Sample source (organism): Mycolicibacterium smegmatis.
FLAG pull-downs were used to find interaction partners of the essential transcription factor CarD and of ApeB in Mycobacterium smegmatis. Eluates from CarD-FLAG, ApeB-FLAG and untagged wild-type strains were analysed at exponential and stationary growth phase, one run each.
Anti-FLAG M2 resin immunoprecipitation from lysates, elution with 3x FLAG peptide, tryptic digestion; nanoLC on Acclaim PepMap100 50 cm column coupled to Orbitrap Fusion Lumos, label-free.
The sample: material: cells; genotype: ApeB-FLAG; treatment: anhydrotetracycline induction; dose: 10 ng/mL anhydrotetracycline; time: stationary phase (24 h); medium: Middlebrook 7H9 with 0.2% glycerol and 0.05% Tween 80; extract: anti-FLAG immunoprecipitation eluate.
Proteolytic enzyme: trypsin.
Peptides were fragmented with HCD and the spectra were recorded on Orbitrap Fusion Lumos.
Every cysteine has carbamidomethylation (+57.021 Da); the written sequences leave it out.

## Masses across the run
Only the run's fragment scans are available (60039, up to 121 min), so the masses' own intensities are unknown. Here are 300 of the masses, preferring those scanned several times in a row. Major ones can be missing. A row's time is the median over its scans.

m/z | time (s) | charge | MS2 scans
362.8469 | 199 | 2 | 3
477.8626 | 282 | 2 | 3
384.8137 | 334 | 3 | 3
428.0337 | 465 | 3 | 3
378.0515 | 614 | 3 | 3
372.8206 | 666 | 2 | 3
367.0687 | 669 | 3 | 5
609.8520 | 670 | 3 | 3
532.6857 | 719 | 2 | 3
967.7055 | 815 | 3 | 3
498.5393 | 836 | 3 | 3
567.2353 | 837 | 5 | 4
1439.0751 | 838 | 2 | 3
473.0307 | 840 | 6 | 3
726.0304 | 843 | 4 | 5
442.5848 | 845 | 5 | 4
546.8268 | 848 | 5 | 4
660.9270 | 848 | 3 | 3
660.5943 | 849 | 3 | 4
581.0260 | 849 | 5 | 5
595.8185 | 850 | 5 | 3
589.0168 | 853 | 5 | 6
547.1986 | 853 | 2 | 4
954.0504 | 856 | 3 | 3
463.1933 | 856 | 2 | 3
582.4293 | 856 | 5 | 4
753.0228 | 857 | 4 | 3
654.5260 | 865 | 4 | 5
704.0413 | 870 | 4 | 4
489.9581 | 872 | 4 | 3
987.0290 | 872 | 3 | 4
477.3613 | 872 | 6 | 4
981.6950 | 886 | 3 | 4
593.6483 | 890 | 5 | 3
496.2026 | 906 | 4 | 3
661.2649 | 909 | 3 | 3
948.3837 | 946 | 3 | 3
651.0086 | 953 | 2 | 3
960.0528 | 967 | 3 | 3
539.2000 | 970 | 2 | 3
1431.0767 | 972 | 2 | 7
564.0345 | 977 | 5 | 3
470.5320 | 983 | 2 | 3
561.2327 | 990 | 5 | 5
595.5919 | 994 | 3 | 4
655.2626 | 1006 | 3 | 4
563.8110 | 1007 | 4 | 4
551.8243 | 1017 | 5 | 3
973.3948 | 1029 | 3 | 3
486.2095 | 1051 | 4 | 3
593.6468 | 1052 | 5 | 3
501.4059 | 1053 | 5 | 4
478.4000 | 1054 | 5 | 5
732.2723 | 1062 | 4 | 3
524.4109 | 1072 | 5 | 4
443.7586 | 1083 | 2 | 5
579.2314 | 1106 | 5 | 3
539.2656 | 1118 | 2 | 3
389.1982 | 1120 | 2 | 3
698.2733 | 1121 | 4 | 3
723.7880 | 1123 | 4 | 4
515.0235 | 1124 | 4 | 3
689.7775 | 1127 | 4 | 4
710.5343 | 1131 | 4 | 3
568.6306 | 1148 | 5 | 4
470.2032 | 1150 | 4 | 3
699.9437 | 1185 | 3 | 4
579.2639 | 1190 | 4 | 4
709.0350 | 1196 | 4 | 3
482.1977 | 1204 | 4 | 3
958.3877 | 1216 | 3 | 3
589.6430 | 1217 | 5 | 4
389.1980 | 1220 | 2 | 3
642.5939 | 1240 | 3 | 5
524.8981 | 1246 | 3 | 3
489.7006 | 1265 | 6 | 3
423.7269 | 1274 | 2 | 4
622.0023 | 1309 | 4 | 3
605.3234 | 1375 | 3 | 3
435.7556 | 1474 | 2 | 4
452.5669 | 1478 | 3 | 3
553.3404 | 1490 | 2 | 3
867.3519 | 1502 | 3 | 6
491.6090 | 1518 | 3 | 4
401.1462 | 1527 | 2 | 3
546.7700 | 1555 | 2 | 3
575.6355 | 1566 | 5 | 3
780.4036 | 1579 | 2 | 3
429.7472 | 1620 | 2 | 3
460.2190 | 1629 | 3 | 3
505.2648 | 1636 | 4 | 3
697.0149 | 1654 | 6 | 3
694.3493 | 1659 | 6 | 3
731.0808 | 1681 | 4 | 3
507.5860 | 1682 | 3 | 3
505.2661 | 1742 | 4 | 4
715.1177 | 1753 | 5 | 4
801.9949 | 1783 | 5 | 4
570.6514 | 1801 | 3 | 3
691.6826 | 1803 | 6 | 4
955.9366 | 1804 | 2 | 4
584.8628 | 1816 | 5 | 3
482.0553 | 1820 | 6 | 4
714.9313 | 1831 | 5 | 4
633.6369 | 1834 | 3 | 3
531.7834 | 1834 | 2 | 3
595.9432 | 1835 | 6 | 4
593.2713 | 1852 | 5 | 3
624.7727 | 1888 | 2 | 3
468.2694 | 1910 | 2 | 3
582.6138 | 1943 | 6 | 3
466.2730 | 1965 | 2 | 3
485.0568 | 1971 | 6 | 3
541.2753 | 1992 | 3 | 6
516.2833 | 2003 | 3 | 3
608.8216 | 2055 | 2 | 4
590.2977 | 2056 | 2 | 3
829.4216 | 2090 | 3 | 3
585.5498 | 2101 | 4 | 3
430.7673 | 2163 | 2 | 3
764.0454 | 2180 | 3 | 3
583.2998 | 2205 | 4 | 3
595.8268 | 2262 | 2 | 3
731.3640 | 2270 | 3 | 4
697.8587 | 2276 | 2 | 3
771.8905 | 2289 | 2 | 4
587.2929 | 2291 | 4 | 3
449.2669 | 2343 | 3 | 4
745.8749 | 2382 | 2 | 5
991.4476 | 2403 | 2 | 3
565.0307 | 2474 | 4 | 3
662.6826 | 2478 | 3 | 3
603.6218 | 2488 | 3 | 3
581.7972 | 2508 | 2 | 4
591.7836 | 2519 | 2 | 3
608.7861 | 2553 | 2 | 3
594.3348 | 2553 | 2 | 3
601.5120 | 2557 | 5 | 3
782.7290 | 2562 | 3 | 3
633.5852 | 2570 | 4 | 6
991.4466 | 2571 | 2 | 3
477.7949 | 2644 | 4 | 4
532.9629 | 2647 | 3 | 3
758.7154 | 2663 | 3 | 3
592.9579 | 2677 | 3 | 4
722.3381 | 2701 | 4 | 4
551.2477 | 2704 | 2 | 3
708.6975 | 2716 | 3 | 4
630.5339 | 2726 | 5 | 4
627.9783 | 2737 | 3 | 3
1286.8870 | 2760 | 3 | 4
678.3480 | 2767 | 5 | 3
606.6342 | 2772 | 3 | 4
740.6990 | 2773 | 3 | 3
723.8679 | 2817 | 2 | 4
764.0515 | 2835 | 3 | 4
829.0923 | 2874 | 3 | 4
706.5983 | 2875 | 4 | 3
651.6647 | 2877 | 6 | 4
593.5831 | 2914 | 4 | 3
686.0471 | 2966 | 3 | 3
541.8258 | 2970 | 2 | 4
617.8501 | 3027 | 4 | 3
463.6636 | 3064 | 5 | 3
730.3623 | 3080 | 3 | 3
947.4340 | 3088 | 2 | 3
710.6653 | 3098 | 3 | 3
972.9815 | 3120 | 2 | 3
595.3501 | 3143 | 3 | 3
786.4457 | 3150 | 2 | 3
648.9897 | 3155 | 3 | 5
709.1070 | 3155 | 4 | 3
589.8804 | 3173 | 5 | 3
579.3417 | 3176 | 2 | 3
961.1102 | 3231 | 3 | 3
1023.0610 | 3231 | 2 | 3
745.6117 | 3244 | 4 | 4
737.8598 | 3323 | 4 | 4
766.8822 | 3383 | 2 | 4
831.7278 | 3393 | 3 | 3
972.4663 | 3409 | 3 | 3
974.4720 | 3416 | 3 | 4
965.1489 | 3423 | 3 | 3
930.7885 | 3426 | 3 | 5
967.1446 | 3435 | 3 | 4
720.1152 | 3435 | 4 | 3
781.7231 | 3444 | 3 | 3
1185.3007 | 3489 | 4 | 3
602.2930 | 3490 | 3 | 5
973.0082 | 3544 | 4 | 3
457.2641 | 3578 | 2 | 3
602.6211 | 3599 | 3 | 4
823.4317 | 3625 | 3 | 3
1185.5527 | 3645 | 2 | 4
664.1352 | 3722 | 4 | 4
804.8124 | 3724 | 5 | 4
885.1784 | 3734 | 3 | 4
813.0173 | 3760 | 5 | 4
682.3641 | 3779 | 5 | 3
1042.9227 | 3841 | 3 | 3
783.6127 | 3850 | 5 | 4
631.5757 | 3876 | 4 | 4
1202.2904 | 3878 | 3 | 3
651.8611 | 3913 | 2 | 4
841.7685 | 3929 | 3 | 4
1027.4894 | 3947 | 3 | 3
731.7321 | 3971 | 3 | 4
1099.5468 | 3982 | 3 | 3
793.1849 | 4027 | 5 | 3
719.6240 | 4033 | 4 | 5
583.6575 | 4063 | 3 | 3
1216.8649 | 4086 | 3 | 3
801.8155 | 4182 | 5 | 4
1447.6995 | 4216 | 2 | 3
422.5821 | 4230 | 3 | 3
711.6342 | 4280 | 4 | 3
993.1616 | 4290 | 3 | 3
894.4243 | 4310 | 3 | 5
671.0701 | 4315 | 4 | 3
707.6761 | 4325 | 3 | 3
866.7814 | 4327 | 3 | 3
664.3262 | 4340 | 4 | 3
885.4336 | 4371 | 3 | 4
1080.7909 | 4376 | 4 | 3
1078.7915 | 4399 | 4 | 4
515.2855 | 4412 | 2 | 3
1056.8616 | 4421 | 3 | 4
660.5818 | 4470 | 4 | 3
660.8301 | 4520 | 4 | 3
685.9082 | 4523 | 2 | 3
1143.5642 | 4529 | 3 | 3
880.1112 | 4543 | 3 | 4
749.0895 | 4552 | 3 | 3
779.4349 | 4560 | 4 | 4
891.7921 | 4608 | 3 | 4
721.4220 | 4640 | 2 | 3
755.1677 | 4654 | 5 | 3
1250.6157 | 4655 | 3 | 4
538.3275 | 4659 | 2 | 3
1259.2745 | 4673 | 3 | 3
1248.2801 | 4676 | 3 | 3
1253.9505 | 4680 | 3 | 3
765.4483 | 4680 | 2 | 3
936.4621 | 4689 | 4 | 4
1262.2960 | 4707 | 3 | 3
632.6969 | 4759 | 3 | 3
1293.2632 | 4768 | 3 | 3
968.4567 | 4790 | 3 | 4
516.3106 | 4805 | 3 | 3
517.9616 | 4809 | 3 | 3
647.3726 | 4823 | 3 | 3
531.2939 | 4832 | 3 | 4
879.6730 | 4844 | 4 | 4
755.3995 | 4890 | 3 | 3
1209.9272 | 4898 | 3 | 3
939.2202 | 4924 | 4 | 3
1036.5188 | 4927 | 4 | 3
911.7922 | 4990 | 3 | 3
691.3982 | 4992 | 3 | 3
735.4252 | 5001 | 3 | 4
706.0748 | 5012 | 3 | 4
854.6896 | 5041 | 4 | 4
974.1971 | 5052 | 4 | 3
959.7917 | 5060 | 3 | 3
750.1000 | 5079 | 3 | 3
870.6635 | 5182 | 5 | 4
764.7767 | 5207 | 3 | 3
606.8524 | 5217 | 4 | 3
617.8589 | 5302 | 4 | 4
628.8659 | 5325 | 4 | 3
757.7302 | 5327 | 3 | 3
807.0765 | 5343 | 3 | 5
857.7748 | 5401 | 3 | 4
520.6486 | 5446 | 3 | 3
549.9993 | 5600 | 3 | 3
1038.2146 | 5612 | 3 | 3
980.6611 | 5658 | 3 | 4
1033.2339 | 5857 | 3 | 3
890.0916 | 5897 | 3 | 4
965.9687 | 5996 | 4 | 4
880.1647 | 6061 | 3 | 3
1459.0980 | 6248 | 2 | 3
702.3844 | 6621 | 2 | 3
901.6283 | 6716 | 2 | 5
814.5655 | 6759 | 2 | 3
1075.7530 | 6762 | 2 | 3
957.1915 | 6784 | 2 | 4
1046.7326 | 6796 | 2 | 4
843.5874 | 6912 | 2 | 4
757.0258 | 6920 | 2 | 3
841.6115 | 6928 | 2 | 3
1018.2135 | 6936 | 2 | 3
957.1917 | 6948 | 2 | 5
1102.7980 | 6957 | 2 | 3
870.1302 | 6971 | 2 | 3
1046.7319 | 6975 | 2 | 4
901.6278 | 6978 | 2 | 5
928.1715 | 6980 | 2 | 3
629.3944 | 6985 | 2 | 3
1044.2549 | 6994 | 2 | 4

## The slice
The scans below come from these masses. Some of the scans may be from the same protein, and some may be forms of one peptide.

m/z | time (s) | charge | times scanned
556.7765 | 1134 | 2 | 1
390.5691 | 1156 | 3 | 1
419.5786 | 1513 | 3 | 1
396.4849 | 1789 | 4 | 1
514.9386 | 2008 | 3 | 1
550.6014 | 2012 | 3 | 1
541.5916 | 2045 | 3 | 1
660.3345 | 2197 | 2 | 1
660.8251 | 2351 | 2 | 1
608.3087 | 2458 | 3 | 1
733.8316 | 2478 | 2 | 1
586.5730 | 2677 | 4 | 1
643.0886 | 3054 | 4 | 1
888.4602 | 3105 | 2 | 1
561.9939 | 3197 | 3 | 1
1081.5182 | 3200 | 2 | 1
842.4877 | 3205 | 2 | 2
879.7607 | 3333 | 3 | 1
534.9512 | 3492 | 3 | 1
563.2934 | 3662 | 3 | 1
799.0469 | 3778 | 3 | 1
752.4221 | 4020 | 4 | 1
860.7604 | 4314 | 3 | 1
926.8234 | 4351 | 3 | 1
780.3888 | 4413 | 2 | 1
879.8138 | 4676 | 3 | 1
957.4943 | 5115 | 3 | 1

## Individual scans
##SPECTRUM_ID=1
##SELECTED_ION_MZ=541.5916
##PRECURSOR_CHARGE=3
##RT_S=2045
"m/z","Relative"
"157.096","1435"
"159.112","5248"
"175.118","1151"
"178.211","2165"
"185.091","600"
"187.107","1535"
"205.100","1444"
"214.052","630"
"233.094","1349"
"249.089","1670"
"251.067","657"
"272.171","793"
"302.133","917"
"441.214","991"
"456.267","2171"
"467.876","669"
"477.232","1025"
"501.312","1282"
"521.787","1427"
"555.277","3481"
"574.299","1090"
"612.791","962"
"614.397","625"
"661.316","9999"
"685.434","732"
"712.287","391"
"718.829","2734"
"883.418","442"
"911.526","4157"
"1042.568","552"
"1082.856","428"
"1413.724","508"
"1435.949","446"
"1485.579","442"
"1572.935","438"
What each peak is:
175.12: y1 +R
477.23: y8^2+
555.28: y10^2+ +GV
612.79: y11^2+ +D
661.32: y12^2+ +P
441.21: y12^3+
718.83: y13^2+ +D
187.11: b2 +SV
302.13: b3 +D
159.11: a2
157.10: internal-GV
First choice: SVDPDGVFASDMARR
Reliability: 0.90
Probable second peptide in the scan: TMVTM(ox)MPEALTKPR (3+), giving b2 233.09, y2 272.17, y4 501.31, y5 614.40, y6 685.43, y8 911.53, y9 1042.57

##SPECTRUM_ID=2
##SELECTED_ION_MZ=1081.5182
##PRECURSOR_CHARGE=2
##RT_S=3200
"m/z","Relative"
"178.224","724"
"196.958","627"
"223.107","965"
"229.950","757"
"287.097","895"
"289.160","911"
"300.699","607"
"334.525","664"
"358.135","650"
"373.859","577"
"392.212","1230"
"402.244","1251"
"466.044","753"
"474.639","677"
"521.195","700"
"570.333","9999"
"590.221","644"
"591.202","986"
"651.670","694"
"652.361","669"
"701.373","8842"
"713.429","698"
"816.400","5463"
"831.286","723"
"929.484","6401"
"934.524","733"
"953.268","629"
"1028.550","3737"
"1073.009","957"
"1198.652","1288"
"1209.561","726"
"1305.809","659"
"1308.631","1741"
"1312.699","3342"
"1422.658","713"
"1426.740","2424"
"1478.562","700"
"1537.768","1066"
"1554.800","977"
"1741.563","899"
What each peak is:
289.16: y2 +NR
402.24: y3 +L
570.33: y5 +PA
701.37: y6 +M
816.40: y7 +D
929.48: y8 +I
1028.55: y9 +V
1198.65: y11 +GL
1312.70: y13 +GG
1426.74: y14 +N
1554.80: y15 +Q
1537.77: y15-NH3
590.22: b6-H2O
591.20: b6-NH3
223.11: a2
1073.01: prec-NH3^2+
287.10: internal-GDN
358.14: internal-GDNA
First choice: SYGDNAQNGGGLVIDMPALNR
Reliability: 0.99

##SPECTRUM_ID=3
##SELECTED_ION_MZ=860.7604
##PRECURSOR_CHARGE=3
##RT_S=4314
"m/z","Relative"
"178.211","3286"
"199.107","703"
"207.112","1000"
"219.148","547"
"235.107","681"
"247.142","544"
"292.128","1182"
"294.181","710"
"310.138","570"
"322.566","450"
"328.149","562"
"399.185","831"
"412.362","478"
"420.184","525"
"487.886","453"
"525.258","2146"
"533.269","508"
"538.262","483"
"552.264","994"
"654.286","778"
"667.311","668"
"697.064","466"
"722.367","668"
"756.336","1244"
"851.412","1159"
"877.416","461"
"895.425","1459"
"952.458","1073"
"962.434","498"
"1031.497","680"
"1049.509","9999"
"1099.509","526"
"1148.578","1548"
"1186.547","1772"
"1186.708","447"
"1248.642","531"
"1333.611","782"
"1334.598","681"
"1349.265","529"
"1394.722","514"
What each peak is:
294.18: y2 +FK
552.26: y4 +EE
722.37: y6 +AV
851.41: y7 +E
952.46: y8 +T
1049.51: y9 +P
525.26: y9^2+
1148.58: y10 +V
1394.72: y12 +FV
235.11: b2 +AY
292.13: b3 +G
654.29: b7
895.43: b9 +LQ
1186.55: b11 +YQ
1333.61: b12 +F
1031.50: y9-H2O
877.42: b9-H2O
207.11: a2
199.11: internal-PT
219.15: internal-FV-CO
247.14: internal-FV
310.14: internal-PTE-H2O
328.15: internal-PTE
399.19: internal-PTEA
420.18: internal-QYQ
533.27: internal-LQYQ
538.26: internal-YQFV
First choice: AYGSAGFLQYQFVVPTEAVEEFK
Reliability: 0.99

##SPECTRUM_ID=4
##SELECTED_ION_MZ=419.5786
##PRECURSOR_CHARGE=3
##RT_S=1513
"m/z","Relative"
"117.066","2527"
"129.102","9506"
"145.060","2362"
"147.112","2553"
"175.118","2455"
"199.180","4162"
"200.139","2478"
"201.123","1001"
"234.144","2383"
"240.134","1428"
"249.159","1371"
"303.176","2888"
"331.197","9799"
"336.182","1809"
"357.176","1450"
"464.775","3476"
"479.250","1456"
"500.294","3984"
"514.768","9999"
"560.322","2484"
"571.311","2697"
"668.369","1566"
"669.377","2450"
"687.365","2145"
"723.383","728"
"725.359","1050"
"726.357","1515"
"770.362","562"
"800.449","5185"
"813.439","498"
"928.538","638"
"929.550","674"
What each peak is:
147.11: y1 +K
234.14: y2 +S
331.20: y3 +P
687.37: y6 +DQL
800.45: y7 +L
928.54: y8 +K
464.78: y8^2+
500.29: y9^2+ +A
145.06: b2 +GS
813.44: b8
129.10: y1-H2O
240.13: b3-H2O
117.07: a2
200.14: internal-AK
201.12: internal-SL
357.18: internal-LDQ
First choice: GSLAKLDQLPSK
Reliability: 0.99

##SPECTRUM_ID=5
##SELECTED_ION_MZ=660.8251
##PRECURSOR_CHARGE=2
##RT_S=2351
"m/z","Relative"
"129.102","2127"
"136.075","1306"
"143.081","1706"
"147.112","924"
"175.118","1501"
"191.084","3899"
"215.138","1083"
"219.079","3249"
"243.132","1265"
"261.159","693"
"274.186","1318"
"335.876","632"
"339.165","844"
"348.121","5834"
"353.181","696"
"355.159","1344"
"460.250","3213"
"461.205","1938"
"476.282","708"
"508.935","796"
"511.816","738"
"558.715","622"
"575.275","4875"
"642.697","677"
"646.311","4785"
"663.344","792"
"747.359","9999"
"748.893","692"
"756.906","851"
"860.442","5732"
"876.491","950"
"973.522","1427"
What each peak is:
175.12: y1 +R
274.19: y2 +V
460.25: y4 +GE
575.28: y5 +N(deam)
646.31: y6 +A
747.36: y7 +T
860.44: y8 +L
973.52: y9 +L
219.08: b2 +SM
348.12: b3 +E
461.21: b4 +L
191.08: a2
215.14: internal-LT
243.13: internal-EL
First choice: SMELLTAN(deam)GEVR
Reliability: 0.99

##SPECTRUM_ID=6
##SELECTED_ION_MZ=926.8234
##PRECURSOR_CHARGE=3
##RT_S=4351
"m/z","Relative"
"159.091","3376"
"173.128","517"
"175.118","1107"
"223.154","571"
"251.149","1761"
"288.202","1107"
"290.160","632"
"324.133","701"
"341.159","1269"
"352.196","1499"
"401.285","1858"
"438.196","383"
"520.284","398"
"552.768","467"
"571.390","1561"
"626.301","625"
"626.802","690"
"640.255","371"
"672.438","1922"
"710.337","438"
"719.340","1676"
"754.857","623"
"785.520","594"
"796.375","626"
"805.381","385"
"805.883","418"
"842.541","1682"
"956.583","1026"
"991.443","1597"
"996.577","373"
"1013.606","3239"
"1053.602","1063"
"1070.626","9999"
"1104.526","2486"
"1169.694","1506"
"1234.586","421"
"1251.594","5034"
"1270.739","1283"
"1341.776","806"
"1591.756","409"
What each peak is:
175.12: y1 +R
288.20: y2 +L
401.29: y3 +I
571.39: y5 +GI
672.44: y6 +T
785.52: y7 +L
842.54: y8 +G
956.58: y9 +N
1013.61: y10 +G
1070.63: y11 +G
1169.69: y12 +V
1270.74: y13 +T
1341.78: y14 +A
251.15: b2 +HL
352.20: b3 +T
520.28: b5 +PA
991.44: b10
1104.53: b11 +L
552.77: b11^2+
1251.59: b12 +F
626.30: b12^2+
719.34: b13^2+ +W
754.86: b14^2+ +A
805.38: b15^2+ +T
996.58: y10-NH3
1053.60: y11-NH3
710.34: b13-H2O^2+
1591.76: b15-H2O
796.38: b15-H2O^2+
223.15: a2
438.20: internal-PAGPD
159.09: imm W
626.80: b12^2+ 13C
805.88: b15^2+ 13C
First choice: HLTPAGPDSDLFWATVGGNGLTGIILR
Reliability: 0.99

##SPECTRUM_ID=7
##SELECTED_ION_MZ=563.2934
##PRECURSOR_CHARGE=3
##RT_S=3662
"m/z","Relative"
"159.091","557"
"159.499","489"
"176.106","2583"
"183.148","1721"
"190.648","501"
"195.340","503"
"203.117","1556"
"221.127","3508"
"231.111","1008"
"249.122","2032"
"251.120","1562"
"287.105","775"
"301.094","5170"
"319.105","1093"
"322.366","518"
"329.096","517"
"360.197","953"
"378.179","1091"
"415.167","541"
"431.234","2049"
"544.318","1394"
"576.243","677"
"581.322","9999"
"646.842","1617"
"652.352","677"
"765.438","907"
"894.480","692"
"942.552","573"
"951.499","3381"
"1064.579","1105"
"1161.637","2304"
What each peak is:
652.35: y4
765.44: y5 +L
894.48: y6 +E
951.50: y7 +G
1064.58: y8 +I
1161.64: y9 +P
581.32: y9^2+
646.84: y10^2+ +M
249.12: b2 +FT
231.11: b2-H2O
378.18: b3-H2O
221.13: a2
159.09: imm W
First choice: FTFMPIGELWYRK
Reliability: 0.99

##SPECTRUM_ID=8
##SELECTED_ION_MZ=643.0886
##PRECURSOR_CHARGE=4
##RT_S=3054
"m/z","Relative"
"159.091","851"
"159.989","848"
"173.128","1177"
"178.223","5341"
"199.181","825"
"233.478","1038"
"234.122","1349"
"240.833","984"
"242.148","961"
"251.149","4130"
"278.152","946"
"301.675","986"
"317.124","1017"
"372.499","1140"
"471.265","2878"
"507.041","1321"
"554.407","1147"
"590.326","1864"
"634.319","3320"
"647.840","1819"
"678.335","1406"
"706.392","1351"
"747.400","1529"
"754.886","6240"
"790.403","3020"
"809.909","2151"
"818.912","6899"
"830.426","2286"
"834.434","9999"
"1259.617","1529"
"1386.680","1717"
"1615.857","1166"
What each peak is:
278.15: y2 +MK
634.32: y5 +DQL
747.40: y6 +L
834.43: y7 +S
251.15: b2 +IH
590.33: b11^2+
647.84: b12^2+ +D
754.89: b14^2+ +VD
790.40: b15^2+ +A
818.91: b16^2+ +G
809.91: b16-H2O^2+
242.15: internal-QL
First choice: IHSIDSGTRLVDVDAGVSLDQLMK
Reliability: 0.90

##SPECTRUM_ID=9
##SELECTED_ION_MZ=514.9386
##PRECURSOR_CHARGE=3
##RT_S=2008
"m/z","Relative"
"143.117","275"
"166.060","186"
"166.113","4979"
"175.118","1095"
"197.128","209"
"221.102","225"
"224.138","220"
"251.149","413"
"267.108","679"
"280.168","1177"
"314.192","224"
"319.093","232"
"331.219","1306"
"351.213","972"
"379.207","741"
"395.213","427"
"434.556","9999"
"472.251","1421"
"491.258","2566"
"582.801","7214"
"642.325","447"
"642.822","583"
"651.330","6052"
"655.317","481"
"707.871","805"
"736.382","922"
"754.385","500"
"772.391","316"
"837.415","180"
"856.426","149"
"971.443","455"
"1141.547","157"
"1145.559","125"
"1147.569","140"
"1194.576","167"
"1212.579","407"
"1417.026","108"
What each peak is:
175.12: y1 +R
331.22: y2 +R
166.11: y2^2+
280.17: y4^2+ +LD
395.21: y6^2+ +TE
582.80: y9^2+ +EFV
651.33: y10^2+ +H
434.56: y10^3+
707.87: y11^2+ +L
472.25: y11^3+
736.38: y12^2+ +G
491.26: y12^3+
379.21: b4
655.32: b6 +EF
754.39: b7 +V
1212.58: b11
314.19: y2-NH3
772.39: y6-NH3
1147.57: y9-NH3
642.33: y10-H2O^2+
642.82: y10-NH3^2+
224.14: b3-H2O
837.42: b8-H2O
1194.58: b11-H2O
351.21: a4
251.15: internal-LH
267.11: internal-HE
First choice: AGLHEFVTELDRR
Reliability: 0.99

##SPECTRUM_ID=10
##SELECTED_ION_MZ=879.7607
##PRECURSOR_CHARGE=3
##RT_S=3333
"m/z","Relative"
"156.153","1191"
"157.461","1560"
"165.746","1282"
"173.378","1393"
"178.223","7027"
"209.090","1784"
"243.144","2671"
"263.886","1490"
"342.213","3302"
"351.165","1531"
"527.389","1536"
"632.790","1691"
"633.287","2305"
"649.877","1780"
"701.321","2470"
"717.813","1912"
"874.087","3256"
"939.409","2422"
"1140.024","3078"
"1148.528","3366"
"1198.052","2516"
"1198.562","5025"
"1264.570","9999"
What each peak is:
939.41: y7
1264.57: y10 +PLD
632.79: y10^2+
701.32: y11^2+ +H
1148.53: y18^2+
1198.05: y19^2+ +V
243.14: b2 +NK
342.21: b3 +V
1140.02: y18-NH3^2+
874.09: prec-NH3^3+
633.29: y10^2+ 13C
1198.56: y19^2+ 13C
First choice: NKVQNLTQFYHPLDMFGEWNR
Reliability: 0.90

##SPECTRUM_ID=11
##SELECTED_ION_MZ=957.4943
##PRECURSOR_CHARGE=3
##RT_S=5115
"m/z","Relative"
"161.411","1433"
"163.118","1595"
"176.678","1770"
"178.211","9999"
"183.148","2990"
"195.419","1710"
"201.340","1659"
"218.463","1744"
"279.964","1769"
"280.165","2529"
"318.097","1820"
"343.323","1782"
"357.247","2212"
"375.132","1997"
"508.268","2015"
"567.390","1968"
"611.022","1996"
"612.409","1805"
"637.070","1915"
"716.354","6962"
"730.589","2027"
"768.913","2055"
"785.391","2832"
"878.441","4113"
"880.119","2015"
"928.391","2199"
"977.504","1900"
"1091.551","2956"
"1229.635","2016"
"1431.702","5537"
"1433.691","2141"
What each peak is:
357.25: y3 +PIK
878.44: y7
977.50: y8 +V
1091.55: y9 +N
1431.70: y12 +PGW
716.35: y12^2+
785.39: b8
1229.64: b12
375.13: internal-CVD
First choice: LFGPGNQAPLSFPIPGWNVCVDFPIK
Reliability: 0.90

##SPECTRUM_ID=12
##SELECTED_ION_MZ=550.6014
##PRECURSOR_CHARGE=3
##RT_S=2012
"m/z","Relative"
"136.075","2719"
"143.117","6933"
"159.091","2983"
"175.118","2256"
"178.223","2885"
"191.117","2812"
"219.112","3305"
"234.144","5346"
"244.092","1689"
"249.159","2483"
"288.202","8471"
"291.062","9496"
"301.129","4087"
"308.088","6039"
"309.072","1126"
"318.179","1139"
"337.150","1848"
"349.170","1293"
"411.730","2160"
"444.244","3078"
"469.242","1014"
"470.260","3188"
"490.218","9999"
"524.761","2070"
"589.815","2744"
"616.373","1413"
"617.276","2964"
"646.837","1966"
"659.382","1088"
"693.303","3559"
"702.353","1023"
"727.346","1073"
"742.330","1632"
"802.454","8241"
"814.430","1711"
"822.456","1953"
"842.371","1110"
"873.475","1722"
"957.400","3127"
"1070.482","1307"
What each peak is:
175.12: y1 +R
727.35: y6
842.37: y7 +D
957.40: y8 +D
1070.48: y9 +I
617.28: y10^2+ +Y
219.11: b2 +FA
318.18: b3 +V
191.12: a2
136.08: imm Y
First choice: FAVVYIDDQSEHAR
Reliability: 0.99

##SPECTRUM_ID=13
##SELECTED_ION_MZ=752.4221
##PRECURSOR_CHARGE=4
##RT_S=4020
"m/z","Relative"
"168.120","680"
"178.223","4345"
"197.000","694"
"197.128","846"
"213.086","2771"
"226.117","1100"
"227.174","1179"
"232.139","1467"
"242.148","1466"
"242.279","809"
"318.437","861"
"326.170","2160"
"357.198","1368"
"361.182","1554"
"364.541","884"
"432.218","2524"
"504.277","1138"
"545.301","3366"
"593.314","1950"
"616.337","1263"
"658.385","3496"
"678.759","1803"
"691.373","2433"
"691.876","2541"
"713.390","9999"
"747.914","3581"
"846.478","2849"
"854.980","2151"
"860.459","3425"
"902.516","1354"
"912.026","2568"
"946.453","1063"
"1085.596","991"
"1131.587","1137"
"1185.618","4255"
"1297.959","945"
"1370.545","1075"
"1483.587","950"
What each peak is:
616.34: y6
713.39: y7 +P
357.20: y7^2+
860.46: y8 +F
1185.62: y11 +PDI
593.31: y11^2+
242.15: b2 +LQ
1085.60: b9
691.37: b12^2+ +APQ
747.91: b13^2+ +L
854.98: b15^2+ +LT
902.52: b16-H2O^2+
213.09: internal-DP
226.12: internal-PQ
227.17: internal-LL
326.17: internal-DPL
504.28: internal-LKFD
691.88: b12^2+ 13C
First choice: LQKDPLKFDAPQLLTLPDIFPNGLANK
Reliability: 0.90
Probable second peptide in the scan: TGAGSFDPQNDDYLILLAEGR (3+), giving y2 232.14, y3 361.18, y4 432.22, y5 545.30, y6 658.39

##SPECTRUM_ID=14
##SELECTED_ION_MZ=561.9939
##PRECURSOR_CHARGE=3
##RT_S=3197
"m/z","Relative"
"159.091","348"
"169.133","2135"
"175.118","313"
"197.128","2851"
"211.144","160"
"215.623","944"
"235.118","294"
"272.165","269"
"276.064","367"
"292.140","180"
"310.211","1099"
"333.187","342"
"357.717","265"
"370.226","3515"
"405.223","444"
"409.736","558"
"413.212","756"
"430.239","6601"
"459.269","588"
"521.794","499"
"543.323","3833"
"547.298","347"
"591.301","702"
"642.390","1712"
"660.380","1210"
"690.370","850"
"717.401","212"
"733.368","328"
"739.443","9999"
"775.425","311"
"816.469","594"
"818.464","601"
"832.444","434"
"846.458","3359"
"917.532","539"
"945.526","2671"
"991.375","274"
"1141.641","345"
What each peak is:
175.12: y1 +R
333.19: y3 +GT
430.24: y4 +P
215.62: y4^2+
543.32: y5 +L
272.17: y5^2+
642.39: y6 +V
739.44: y7 +P
370.23: y7^2+
547.30: b6
660.38: b7 +L
846.46: b8 +W
945.53: b9 +V
521.79: b10^2+ +P
1141.64: b11 +V
413.21: y4-NH3
818.46: a8
917.53: a9
169.13: internal-VP-CO
197.13: internal-VP
211.14: internal-LP
235.12: internal-PH
292.14: internal-PHG
310.21: internal-PVL
405.22: internal-LPHG
591.30: internal-PHGLW
690.37: internal-PHGLWV
159.09: imm W
First choice: AALPHGLWVPVLPGTR
Reliability: 0.99

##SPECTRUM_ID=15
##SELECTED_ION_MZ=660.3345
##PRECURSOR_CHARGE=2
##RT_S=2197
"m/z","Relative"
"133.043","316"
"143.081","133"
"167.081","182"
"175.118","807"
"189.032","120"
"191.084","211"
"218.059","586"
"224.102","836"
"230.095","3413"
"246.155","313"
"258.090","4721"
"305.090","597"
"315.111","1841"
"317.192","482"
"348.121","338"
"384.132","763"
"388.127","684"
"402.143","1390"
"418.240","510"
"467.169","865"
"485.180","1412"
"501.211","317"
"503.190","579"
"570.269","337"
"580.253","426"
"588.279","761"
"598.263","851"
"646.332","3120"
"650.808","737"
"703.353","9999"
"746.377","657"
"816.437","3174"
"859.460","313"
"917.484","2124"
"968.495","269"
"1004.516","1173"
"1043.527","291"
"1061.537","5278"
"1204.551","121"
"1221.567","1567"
Relative to scan 5, the neutral mass is about 0.98 Da lighter. Recurring here: scan 5's b3 and y1. Shifted by that mass: scan 5's y8 to 859.46.
What each peak is:
175.12: y1 +R
859.46: y8
348.12: b3 +SME
746.38: b7
191.08: a2
First choice: SMELLTANGEVR
Reliability: 0.90

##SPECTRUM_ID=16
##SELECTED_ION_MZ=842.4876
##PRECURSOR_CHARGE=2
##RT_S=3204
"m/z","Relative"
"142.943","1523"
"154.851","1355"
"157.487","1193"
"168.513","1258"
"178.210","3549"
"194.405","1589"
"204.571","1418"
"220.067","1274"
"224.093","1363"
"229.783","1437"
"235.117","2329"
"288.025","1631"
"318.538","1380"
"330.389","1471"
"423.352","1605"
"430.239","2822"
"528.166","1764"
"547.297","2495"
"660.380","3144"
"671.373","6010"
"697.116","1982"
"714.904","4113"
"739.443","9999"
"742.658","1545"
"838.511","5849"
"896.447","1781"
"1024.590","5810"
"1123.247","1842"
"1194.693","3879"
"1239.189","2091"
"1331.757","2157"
Same neutral mass as scan 14, in a different charge state and at about the same time. Recurring here: that scan's b6, b7, y4 and y7.
What each peak is:
430.24: y4
739.44: y7 +PVL
838.51: y8 +V
1024.59: y9 +W
1194.69: y11 +GL
1331.76: y12 +H
714.90: y13^2+ +P
547.30: b6
660.38: b7 +L
235.12: internal-PH
First choice: AALPHGLWVPVLPGTR
Reliability: 0.99

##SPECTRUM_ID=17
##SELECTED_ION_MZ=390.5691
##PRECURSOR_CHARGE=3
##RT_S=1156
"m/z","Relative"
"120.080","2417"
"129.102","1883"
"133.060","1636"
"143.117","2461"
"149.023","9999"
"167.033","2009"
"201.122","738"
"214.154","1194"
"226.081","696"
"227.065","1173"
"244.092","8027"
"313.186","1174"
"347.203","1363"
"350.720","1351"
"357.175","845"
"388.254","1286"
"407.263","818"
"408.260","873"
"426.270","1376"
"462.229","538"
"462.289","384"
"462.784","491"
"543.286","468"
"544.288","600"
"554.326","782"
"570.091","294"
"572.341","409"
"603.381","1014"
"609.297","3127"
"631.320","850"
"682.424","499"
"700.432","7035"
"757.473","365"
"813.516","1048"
What each peak is:
388.25: y3 +LQK
603.38: y5 +SK
700.43: y6 +P
350.72: y6^2+
813.52: y7 +L
407.26: y7^2+
357.18: b3 +LDQ
129.10: y1-H2O
682.42: y6-H2O
462.29: y8-H2O^2+
201.12: a2
313.19: internal-PSK
426.27: internal-LPSK
554.33: internal-PSKLQ
First choice: LDQLPSKLQK
Reliability: 0.90

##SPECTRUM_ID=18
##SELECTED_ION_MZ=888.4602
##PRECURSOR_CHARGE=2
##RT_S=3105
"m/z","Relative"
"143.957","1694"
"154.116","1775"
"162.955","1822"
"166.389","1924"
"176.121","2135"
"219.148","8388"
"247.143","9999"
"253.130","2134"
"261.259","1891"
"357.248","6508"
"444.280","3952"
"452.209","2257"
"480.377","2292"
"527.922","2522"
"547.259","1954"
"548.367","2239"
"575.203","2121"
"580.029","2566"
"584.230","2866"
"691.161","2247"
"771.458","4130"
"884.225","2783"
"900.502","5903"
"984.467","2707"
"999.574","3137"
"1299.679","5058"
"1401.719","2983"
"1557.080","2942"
What each peak is:
357.25: y3 +PLK
444.28: y4 +S
771.46: y7 +VDL
900.50: y8 +E
999.57: y9 +V
1299.68: y12 +GQD
247.14: b2 +VF
219.15: a2
First choice: VFETGQDVEVDLSPLK
Reliability: 0.90

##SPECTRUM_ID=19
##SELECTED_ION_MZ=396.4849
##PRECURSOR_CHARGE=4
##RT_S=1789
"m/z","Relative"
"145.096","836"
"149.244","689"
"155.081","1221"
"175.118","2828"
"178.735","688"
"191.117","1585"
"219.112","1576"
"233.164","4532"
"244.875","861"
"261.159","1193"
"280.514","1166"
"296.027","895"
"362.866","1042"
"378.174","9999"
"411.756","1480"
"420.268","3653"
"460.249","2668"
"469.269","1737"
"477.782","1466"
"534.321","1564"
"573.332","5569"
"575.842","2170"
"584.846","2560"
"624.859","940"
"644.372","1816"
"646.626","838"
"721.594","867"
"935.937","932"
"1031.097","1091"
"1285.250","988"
What each peak is:
175.12: y1 +R
420.27: y7^2+
280.51: y7^3+
477.78: y8^2+ +D
534.32: y9^2+ +L
584.85: y10^2+ +T
261.16: b2 +FL
411.76: y7-NH3^2+
469.27: y8-NH3^2+
575.84: y10-H2O^2+
624.86: y11-NH3^2+
233.16: a2
155.08: internal-GP
First choice: FLGPTLDGVRPVRR
Reliability: 0.90

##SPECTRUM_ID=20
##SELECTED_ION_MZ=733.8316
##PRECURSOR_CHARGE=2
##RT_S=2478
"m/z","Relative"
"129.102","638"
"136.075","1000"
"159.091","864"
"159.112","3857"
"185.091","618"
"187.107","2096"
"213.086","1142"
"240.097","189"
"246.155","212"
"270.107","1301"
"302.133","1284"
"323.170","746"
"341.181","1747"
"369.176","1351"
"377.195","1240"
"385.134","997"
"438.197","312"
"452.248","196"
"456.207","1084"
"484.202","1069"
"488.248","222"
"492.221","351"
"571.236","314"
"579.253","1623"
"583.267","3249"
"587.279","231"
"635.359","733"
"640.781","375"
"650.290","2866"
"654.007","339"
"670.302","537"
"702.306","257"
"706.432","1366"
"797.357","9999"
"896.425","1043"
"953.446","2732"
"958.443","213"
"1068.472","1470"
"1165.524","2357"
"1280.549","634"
Against scan 1, the neutral mass is about 156.10 Da lighter. Recurring here: scan 1's b2 and b3. Moved by the same mass, divided by the ion's charge: scan 1's y12^2+ to 583.27 (y11^2+ here), y13^2+ to 640.78 (y12^2+ here).
What each peak is:
246.16: y2 +AR
377.20: y3 +M
492.22: y4 +D
579.25: y5 +S
650.29: y6 +A
797.36: y7 +F
896.43: y8 +V
953.45: y9 +G
1068.47: y10 +D
1165.52: y11 +P
583.27: y11^2+
1280.55: y12 +D
640.78: y12^2+
187.11: b2 +SV
302.13: b3 +D
571.24: b6 +PDG
670.30: b7 +V
159.11: a2
185.09: internal-DP-CO
213.09: internal-DP
270.11: internal-PDG
369.18: internal-PDGV
385.13: internal-DPDG
587.28: internal-PDGVFA
First choice: SVDPDGVFASDMAR
Reliability: 0.99

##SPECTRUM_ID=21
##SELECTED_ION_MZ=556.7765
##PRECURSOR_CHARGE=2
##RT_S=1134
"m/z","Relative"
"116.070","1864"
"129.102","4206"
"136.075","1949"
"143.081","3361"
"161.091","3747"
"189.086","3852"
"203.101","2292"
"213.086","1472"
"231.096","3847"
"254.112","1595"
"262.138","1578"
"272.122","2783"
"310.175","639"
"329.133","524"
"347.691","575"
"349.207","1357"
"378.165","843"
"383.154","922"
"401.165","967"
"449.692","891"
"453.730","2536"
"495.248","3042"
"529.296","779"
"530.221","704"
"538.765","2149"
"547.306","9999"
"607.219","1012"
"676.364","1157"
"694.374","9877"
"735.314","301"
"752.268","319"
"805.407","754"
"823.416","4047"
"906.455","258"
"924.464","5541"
What each peak is:
349.21: y3 +TTK
547.31: y5 +PT
694.37: y6 +F
347.69: y6^2+
823.42: y7 +E
924.46: y8 +T
189.09: b2 +ST
129.10: y1-H2O
529.30: y5-H2O
676.36: y6-H2O
805.41: y7-H2O
906.46: y8-H2O
453.73: y8-H2O^2+
272.12: b3-H2O
401.17: b4-H2O
161.09: a2
262.14: a3
203.10: internal-TT
213.09: internal-TE-H2O
231.10: internal-TE
378.17: internal-TEF
First choice: STTEFPTTTK
Reliability: 0.99

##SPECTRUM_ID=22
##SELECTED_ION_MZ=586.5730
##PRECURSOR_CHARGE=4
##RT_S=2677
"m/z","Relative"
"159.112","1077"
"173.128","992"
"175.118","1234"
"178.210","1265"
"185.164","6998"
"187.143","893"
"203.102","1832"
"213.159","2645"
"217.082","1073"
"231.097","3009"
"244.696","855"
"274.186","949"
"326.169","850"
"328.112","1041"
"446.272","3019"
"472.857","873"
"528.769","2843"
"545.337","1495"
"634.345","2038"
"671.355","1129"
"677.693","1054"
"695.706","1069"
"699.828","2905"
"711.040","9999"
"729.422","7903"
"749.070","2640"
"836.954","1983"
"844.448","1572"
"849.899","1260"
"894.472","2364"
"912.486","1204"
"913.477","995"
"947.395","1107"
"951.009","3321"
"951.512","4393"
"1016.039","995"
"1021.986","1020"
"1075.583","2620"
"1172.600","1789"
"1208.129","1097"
What each peak is:
175.12: y1 +R
274.19: y2 +V
446.27: y4 +TA
545.34: y5 +V
729.42: y7 +PS
844.45: y8 +D
528.77: y10^2+ +PD
836.95: y15^2+
894.47: y16^2+ +D
951.01: y17^2+ +L
634.35: y17^3+
711.04: y19^3+ +TE
213.16: b2 +VL
671.36: b6
185.16: a2
203.10: internal-TE-CO
231.10: internal-TE
328.11: internal-PDD
951.51: y17^2+ 13C
First choice: VLTELDLLRPHPDDPSVTAVR
Reliability: 0.99

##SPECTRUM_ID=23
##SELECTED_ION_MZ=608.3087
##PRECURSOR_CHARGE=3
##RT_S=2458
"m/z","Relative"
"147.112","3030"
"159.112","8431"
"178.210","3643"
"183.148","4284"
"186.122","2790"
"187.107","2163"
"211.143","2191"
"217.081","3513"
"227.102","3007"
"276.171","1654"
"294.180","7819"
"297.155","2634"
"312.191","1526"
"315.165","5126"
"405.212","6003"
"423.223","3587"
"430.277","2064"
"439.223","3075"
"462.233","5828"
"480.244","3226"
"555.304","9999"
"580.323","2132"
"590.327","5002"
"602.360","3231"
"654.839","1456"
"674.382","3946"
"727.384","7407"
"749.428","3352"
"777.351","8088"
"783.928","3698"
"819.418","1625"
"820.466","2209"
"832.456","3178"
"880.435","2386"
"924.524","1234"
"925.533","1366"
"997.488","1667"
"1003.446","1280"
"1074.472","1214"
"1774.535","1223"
What each peak is:
430.28: y4
602.36: y6 +TA
749.43: y7 +F
820.47: y8 +A
777.35: b7
1003.45: b9 +PE
First choice: RFEATGDPEAFTALAAR
Reliability: 0.90

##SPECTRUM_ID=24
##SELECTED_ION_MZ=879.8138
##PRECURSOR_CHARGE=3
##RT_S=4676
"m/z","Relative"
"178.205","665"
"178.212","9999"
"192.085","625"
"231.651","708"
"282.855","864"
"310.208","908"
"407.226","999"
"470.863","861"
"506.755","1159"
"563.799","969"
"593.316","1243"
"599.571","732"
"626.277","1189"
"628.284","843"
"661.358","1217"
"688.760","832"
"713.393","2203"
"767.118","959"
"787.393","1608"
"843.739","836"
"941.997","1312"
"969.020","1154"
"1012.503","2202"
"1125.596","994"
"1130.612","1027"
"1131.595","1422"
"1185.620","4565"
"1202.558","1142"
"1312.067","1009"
Compared with scan 13, this peptide measures about 369.24 Da lighter. Shared peaks include scan 13's y7, y11 and y11^2+. Moved by the same mass, divided by the ion's charge: that scan's b12^2+ to 506.76 (b9^2+ here).
What each peak is:
713.39: y7
1185.62: y11
593.32: y11^2+
787.39: b7
1012.50: b9 +PQ
506.76: b9^2+
1125.60: b10 +L
661.36: b12-H2O^2+
First choice: DPLKFDAPQLLTLPDIFPNGLANK
Reliability: 0.60

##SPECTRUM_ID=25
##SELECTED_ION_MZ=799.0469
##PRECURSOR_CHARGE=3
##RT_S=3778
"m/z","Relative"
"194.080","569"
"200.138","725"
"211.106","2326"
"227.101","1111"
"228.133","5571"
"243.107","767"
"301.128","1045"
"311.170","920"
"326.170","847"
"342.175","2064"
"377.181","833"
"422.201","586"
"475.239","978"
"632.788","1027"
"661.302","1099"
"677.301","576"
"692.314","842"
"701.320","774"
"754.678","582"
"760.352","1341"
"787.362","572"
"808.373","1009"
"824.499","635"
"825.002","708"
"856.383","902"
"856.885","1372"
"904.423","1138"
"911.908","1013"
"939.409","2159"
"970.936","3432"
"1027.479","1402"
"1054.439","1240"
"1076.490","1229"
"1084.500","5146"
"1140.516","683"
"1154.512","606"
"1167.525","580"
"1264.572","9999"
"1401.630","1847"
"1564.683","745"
Compared with scan 10, the neutral mass is about 242.14 Da lighter. Shared peaks include that scan's y7, y10, y10^2+ and y11^2+. Shifted by that mass, divided by the ion's charge: scan 10's y18^2+ to 1027.48 (y16^2+ here).
What each peak is:
475.24: y3 +WNR
661.30: y5 +GE
808.37: y6 +F
939.41: y7 +M
1054.44: y8 +D
1167.53: y9 +L
1264.57: y10 +P
632.79: y10^2+
1401.63: y11 +H
701.32: y11^2+
1564.68: y12 +Y
856.38: y13^2+ +F
970.94: y15^2+ +TQ
1027.48: y16^2+ +L
1084.50: y17^2+ +N
228.13: b2 +VQ
342.18: b3 +N
692.31: y11-H2O^2+
911.91: y14-NH3^2+
211.11: b2-NH3
200.14: a2
243.11: internal-QN
301.13: internal-YH
326.17: internal-PLD
377.18: internal-TQF
856.89: y13^2+ 13C
First choice: VQNLTQFYHPLDMFGEWNR
Reliability: 0.99

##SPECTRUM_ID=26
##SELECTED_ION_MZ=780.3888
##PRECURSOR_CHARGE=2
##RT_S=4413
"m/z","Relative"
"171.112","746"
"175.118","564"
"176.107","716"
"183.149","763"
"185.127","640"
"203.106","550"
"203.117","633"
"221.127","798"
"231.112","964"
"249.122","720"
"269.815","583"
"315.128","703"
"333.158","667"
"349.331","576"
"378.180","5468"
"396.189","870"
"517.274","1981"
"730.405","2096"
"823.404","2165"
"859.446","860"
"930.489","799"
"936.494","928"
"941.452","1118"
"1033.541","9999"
Relative to scan 7, the neutral mass is about 128.10 Da lighter. Shared peaks include scan 7's b2. Moved by the same mass, divided by the ion's charge: that scan's y7 to 823.40 (y6 here), y8 to 936.49 (y7 here), y9 to 1033.54 (y8 here), y9^2+ to 517.27 (y8^2+ here).
What each peak is:
175.12: y1 +R
823.40: y6
936.49: y7 +I
1033.54: y8 +P
517.27: y8^2+
249.12: b2 +FT
396.19: b3 +F
231.11: b2-H2O
378.18: b3-H2O
221.13: a2
171.11: internal-IG
First choice: FTFMPIGELWYR
Reliability: 0.99
Probable second peptide in the scan: ALNEAVDEVIAVADAEGIDAGAVK (3+), giving b2 185.13, y8 730.41, y9 859.45, y10 930.49, b9 941.45

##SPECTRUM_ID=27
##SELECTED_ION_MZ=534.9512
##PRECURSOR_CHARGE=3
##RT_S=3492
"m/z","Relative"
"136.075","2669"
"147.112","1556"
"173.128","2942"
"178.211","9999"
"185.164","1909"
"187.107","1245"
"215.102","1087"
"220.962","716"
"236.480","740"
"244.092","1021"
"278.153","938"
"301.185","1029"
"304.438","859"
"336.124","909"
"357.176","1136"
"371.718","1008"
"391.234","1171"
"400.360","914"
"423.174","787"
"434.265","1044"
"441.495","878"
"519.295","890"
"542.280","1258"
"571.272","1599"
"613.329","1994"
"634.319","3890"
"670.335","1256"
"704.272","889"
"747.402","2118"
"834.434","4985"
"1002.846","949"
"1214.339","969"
Compared with scan 8, this peptide measures about 966.49 Da lighter. The peaks in common include that scan's y2, y5, y6 and y7.
What each peak is:
147.11: y1 +K
278.15: y2 +M
391.23: y3 +L
519.30: y4 +Q
634.32: y5 +D
747.40: y6 +L
834.43: y7 +S
542.28: b5
670.34: b7 +AG
185.16: a2
244.09: internal-DAG
357.18: internal-LDQ
First choice: LVDVDAGVSLDQLMK
Reliability: 0.99

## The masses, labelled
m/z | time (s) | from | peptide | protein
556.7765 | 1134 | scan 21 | STTEFPTTTK | dprE1
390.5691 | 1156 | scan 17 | LDQLPSKLQK | dprE1
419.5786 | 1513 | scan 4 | GSLAKLDQLPSK | dprE1
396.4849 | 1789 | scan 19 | FLGPTLDGVRPVRR | murI
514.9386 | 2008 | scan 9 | AGLHEFVTELDRR | dprE1
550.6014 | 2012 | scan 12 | FAVVYIDDQSEHAR | senX3
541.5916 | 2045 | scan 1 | SVDPDGVFASDMARR | dprE1
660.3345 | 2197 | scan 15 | SMELLTANGEVR | dprE1
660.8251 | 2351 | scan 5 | SMELLTAN(deam)GEVR | dprE1
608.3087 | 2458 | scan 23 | RFEATGDPEAFTALAAR | murI
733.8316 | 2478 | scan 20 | SVDPDGVFASDMAR | dprE1
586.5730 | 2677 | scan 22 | VLTELDLLRPHPDDPSVTAVR | murI
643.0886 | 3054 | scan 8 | IHSIDSGTRLVDVDAGVSLDQLMK | dprE1
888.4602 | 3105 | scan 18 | VFETGQDVEVDLSPLK | senX3
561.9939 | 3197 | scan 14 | AALPHGLWVPVLPGTR | dprE1
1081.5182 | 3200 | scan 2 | SYGDNAQNGGGLVIDMPALNR | dprE1
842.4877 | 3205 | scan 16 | AALPHGLWVPVLPGTR | dprE1
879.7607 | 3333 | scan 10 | NKVQNLTQFYHPLDMFGEWNR | dprE1
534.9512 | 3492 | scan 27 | LVDVDAGVSLDQLMK | dprE1
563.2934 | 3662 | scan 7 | FTFMPIGELWYRK | dprE1
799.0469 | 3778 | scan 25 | VQNLTQFYHPLDMFGEWNR | dprE1
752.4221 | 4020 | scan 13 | LQKDPLKFDAPQLLTLPDIFPNGLANK | dprE1
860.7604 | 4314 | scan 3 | AYGSAGFLQYQFVVPTEAVEEFK | dprE1
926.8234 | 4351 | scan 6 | HLTPAGPDSDLFWATVGGNGLTGIILR | dprE1
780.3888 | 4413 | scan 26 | FTFMPIGELWYR | dprE1
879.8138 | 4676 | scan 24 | DPLKFDAPQLLTLPDIFPNGLANK (uncertain) | dprE1, if the peptide is right
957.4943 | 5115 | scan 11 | LFGPGNQAPLSFPIPGWNVCVDFPIK | dprE1

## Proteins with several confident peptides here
- Scans 1, 2, 3, 4, 5, 6, 7, 8, 9, 10, 11, 13, 14, 15, 16, 17, 20, 21, 25, 26 and 27: 19 peptides of Decaprenylphosphoryl-beta-D-ribose oxidase (dprE1, A0R607). These scans cover residues 2-11, 58-118, 147-185, 247-298, 304-347, 367-405 and 442-456 of its 460 residues. Scan 24 may belong here too.
- Scans 12 and 18: 2 peptides of Sensor-like histidine kinase SenX3 (senX3, A0QR01). These scans cover residues 89-104 and 129-142 of its 384 residues.
- Scans 19, 22 and 23: 3 peptides of Glutamate racemase (murI, A0R1X0). These scans cover residues 220-271 of its 277 residues.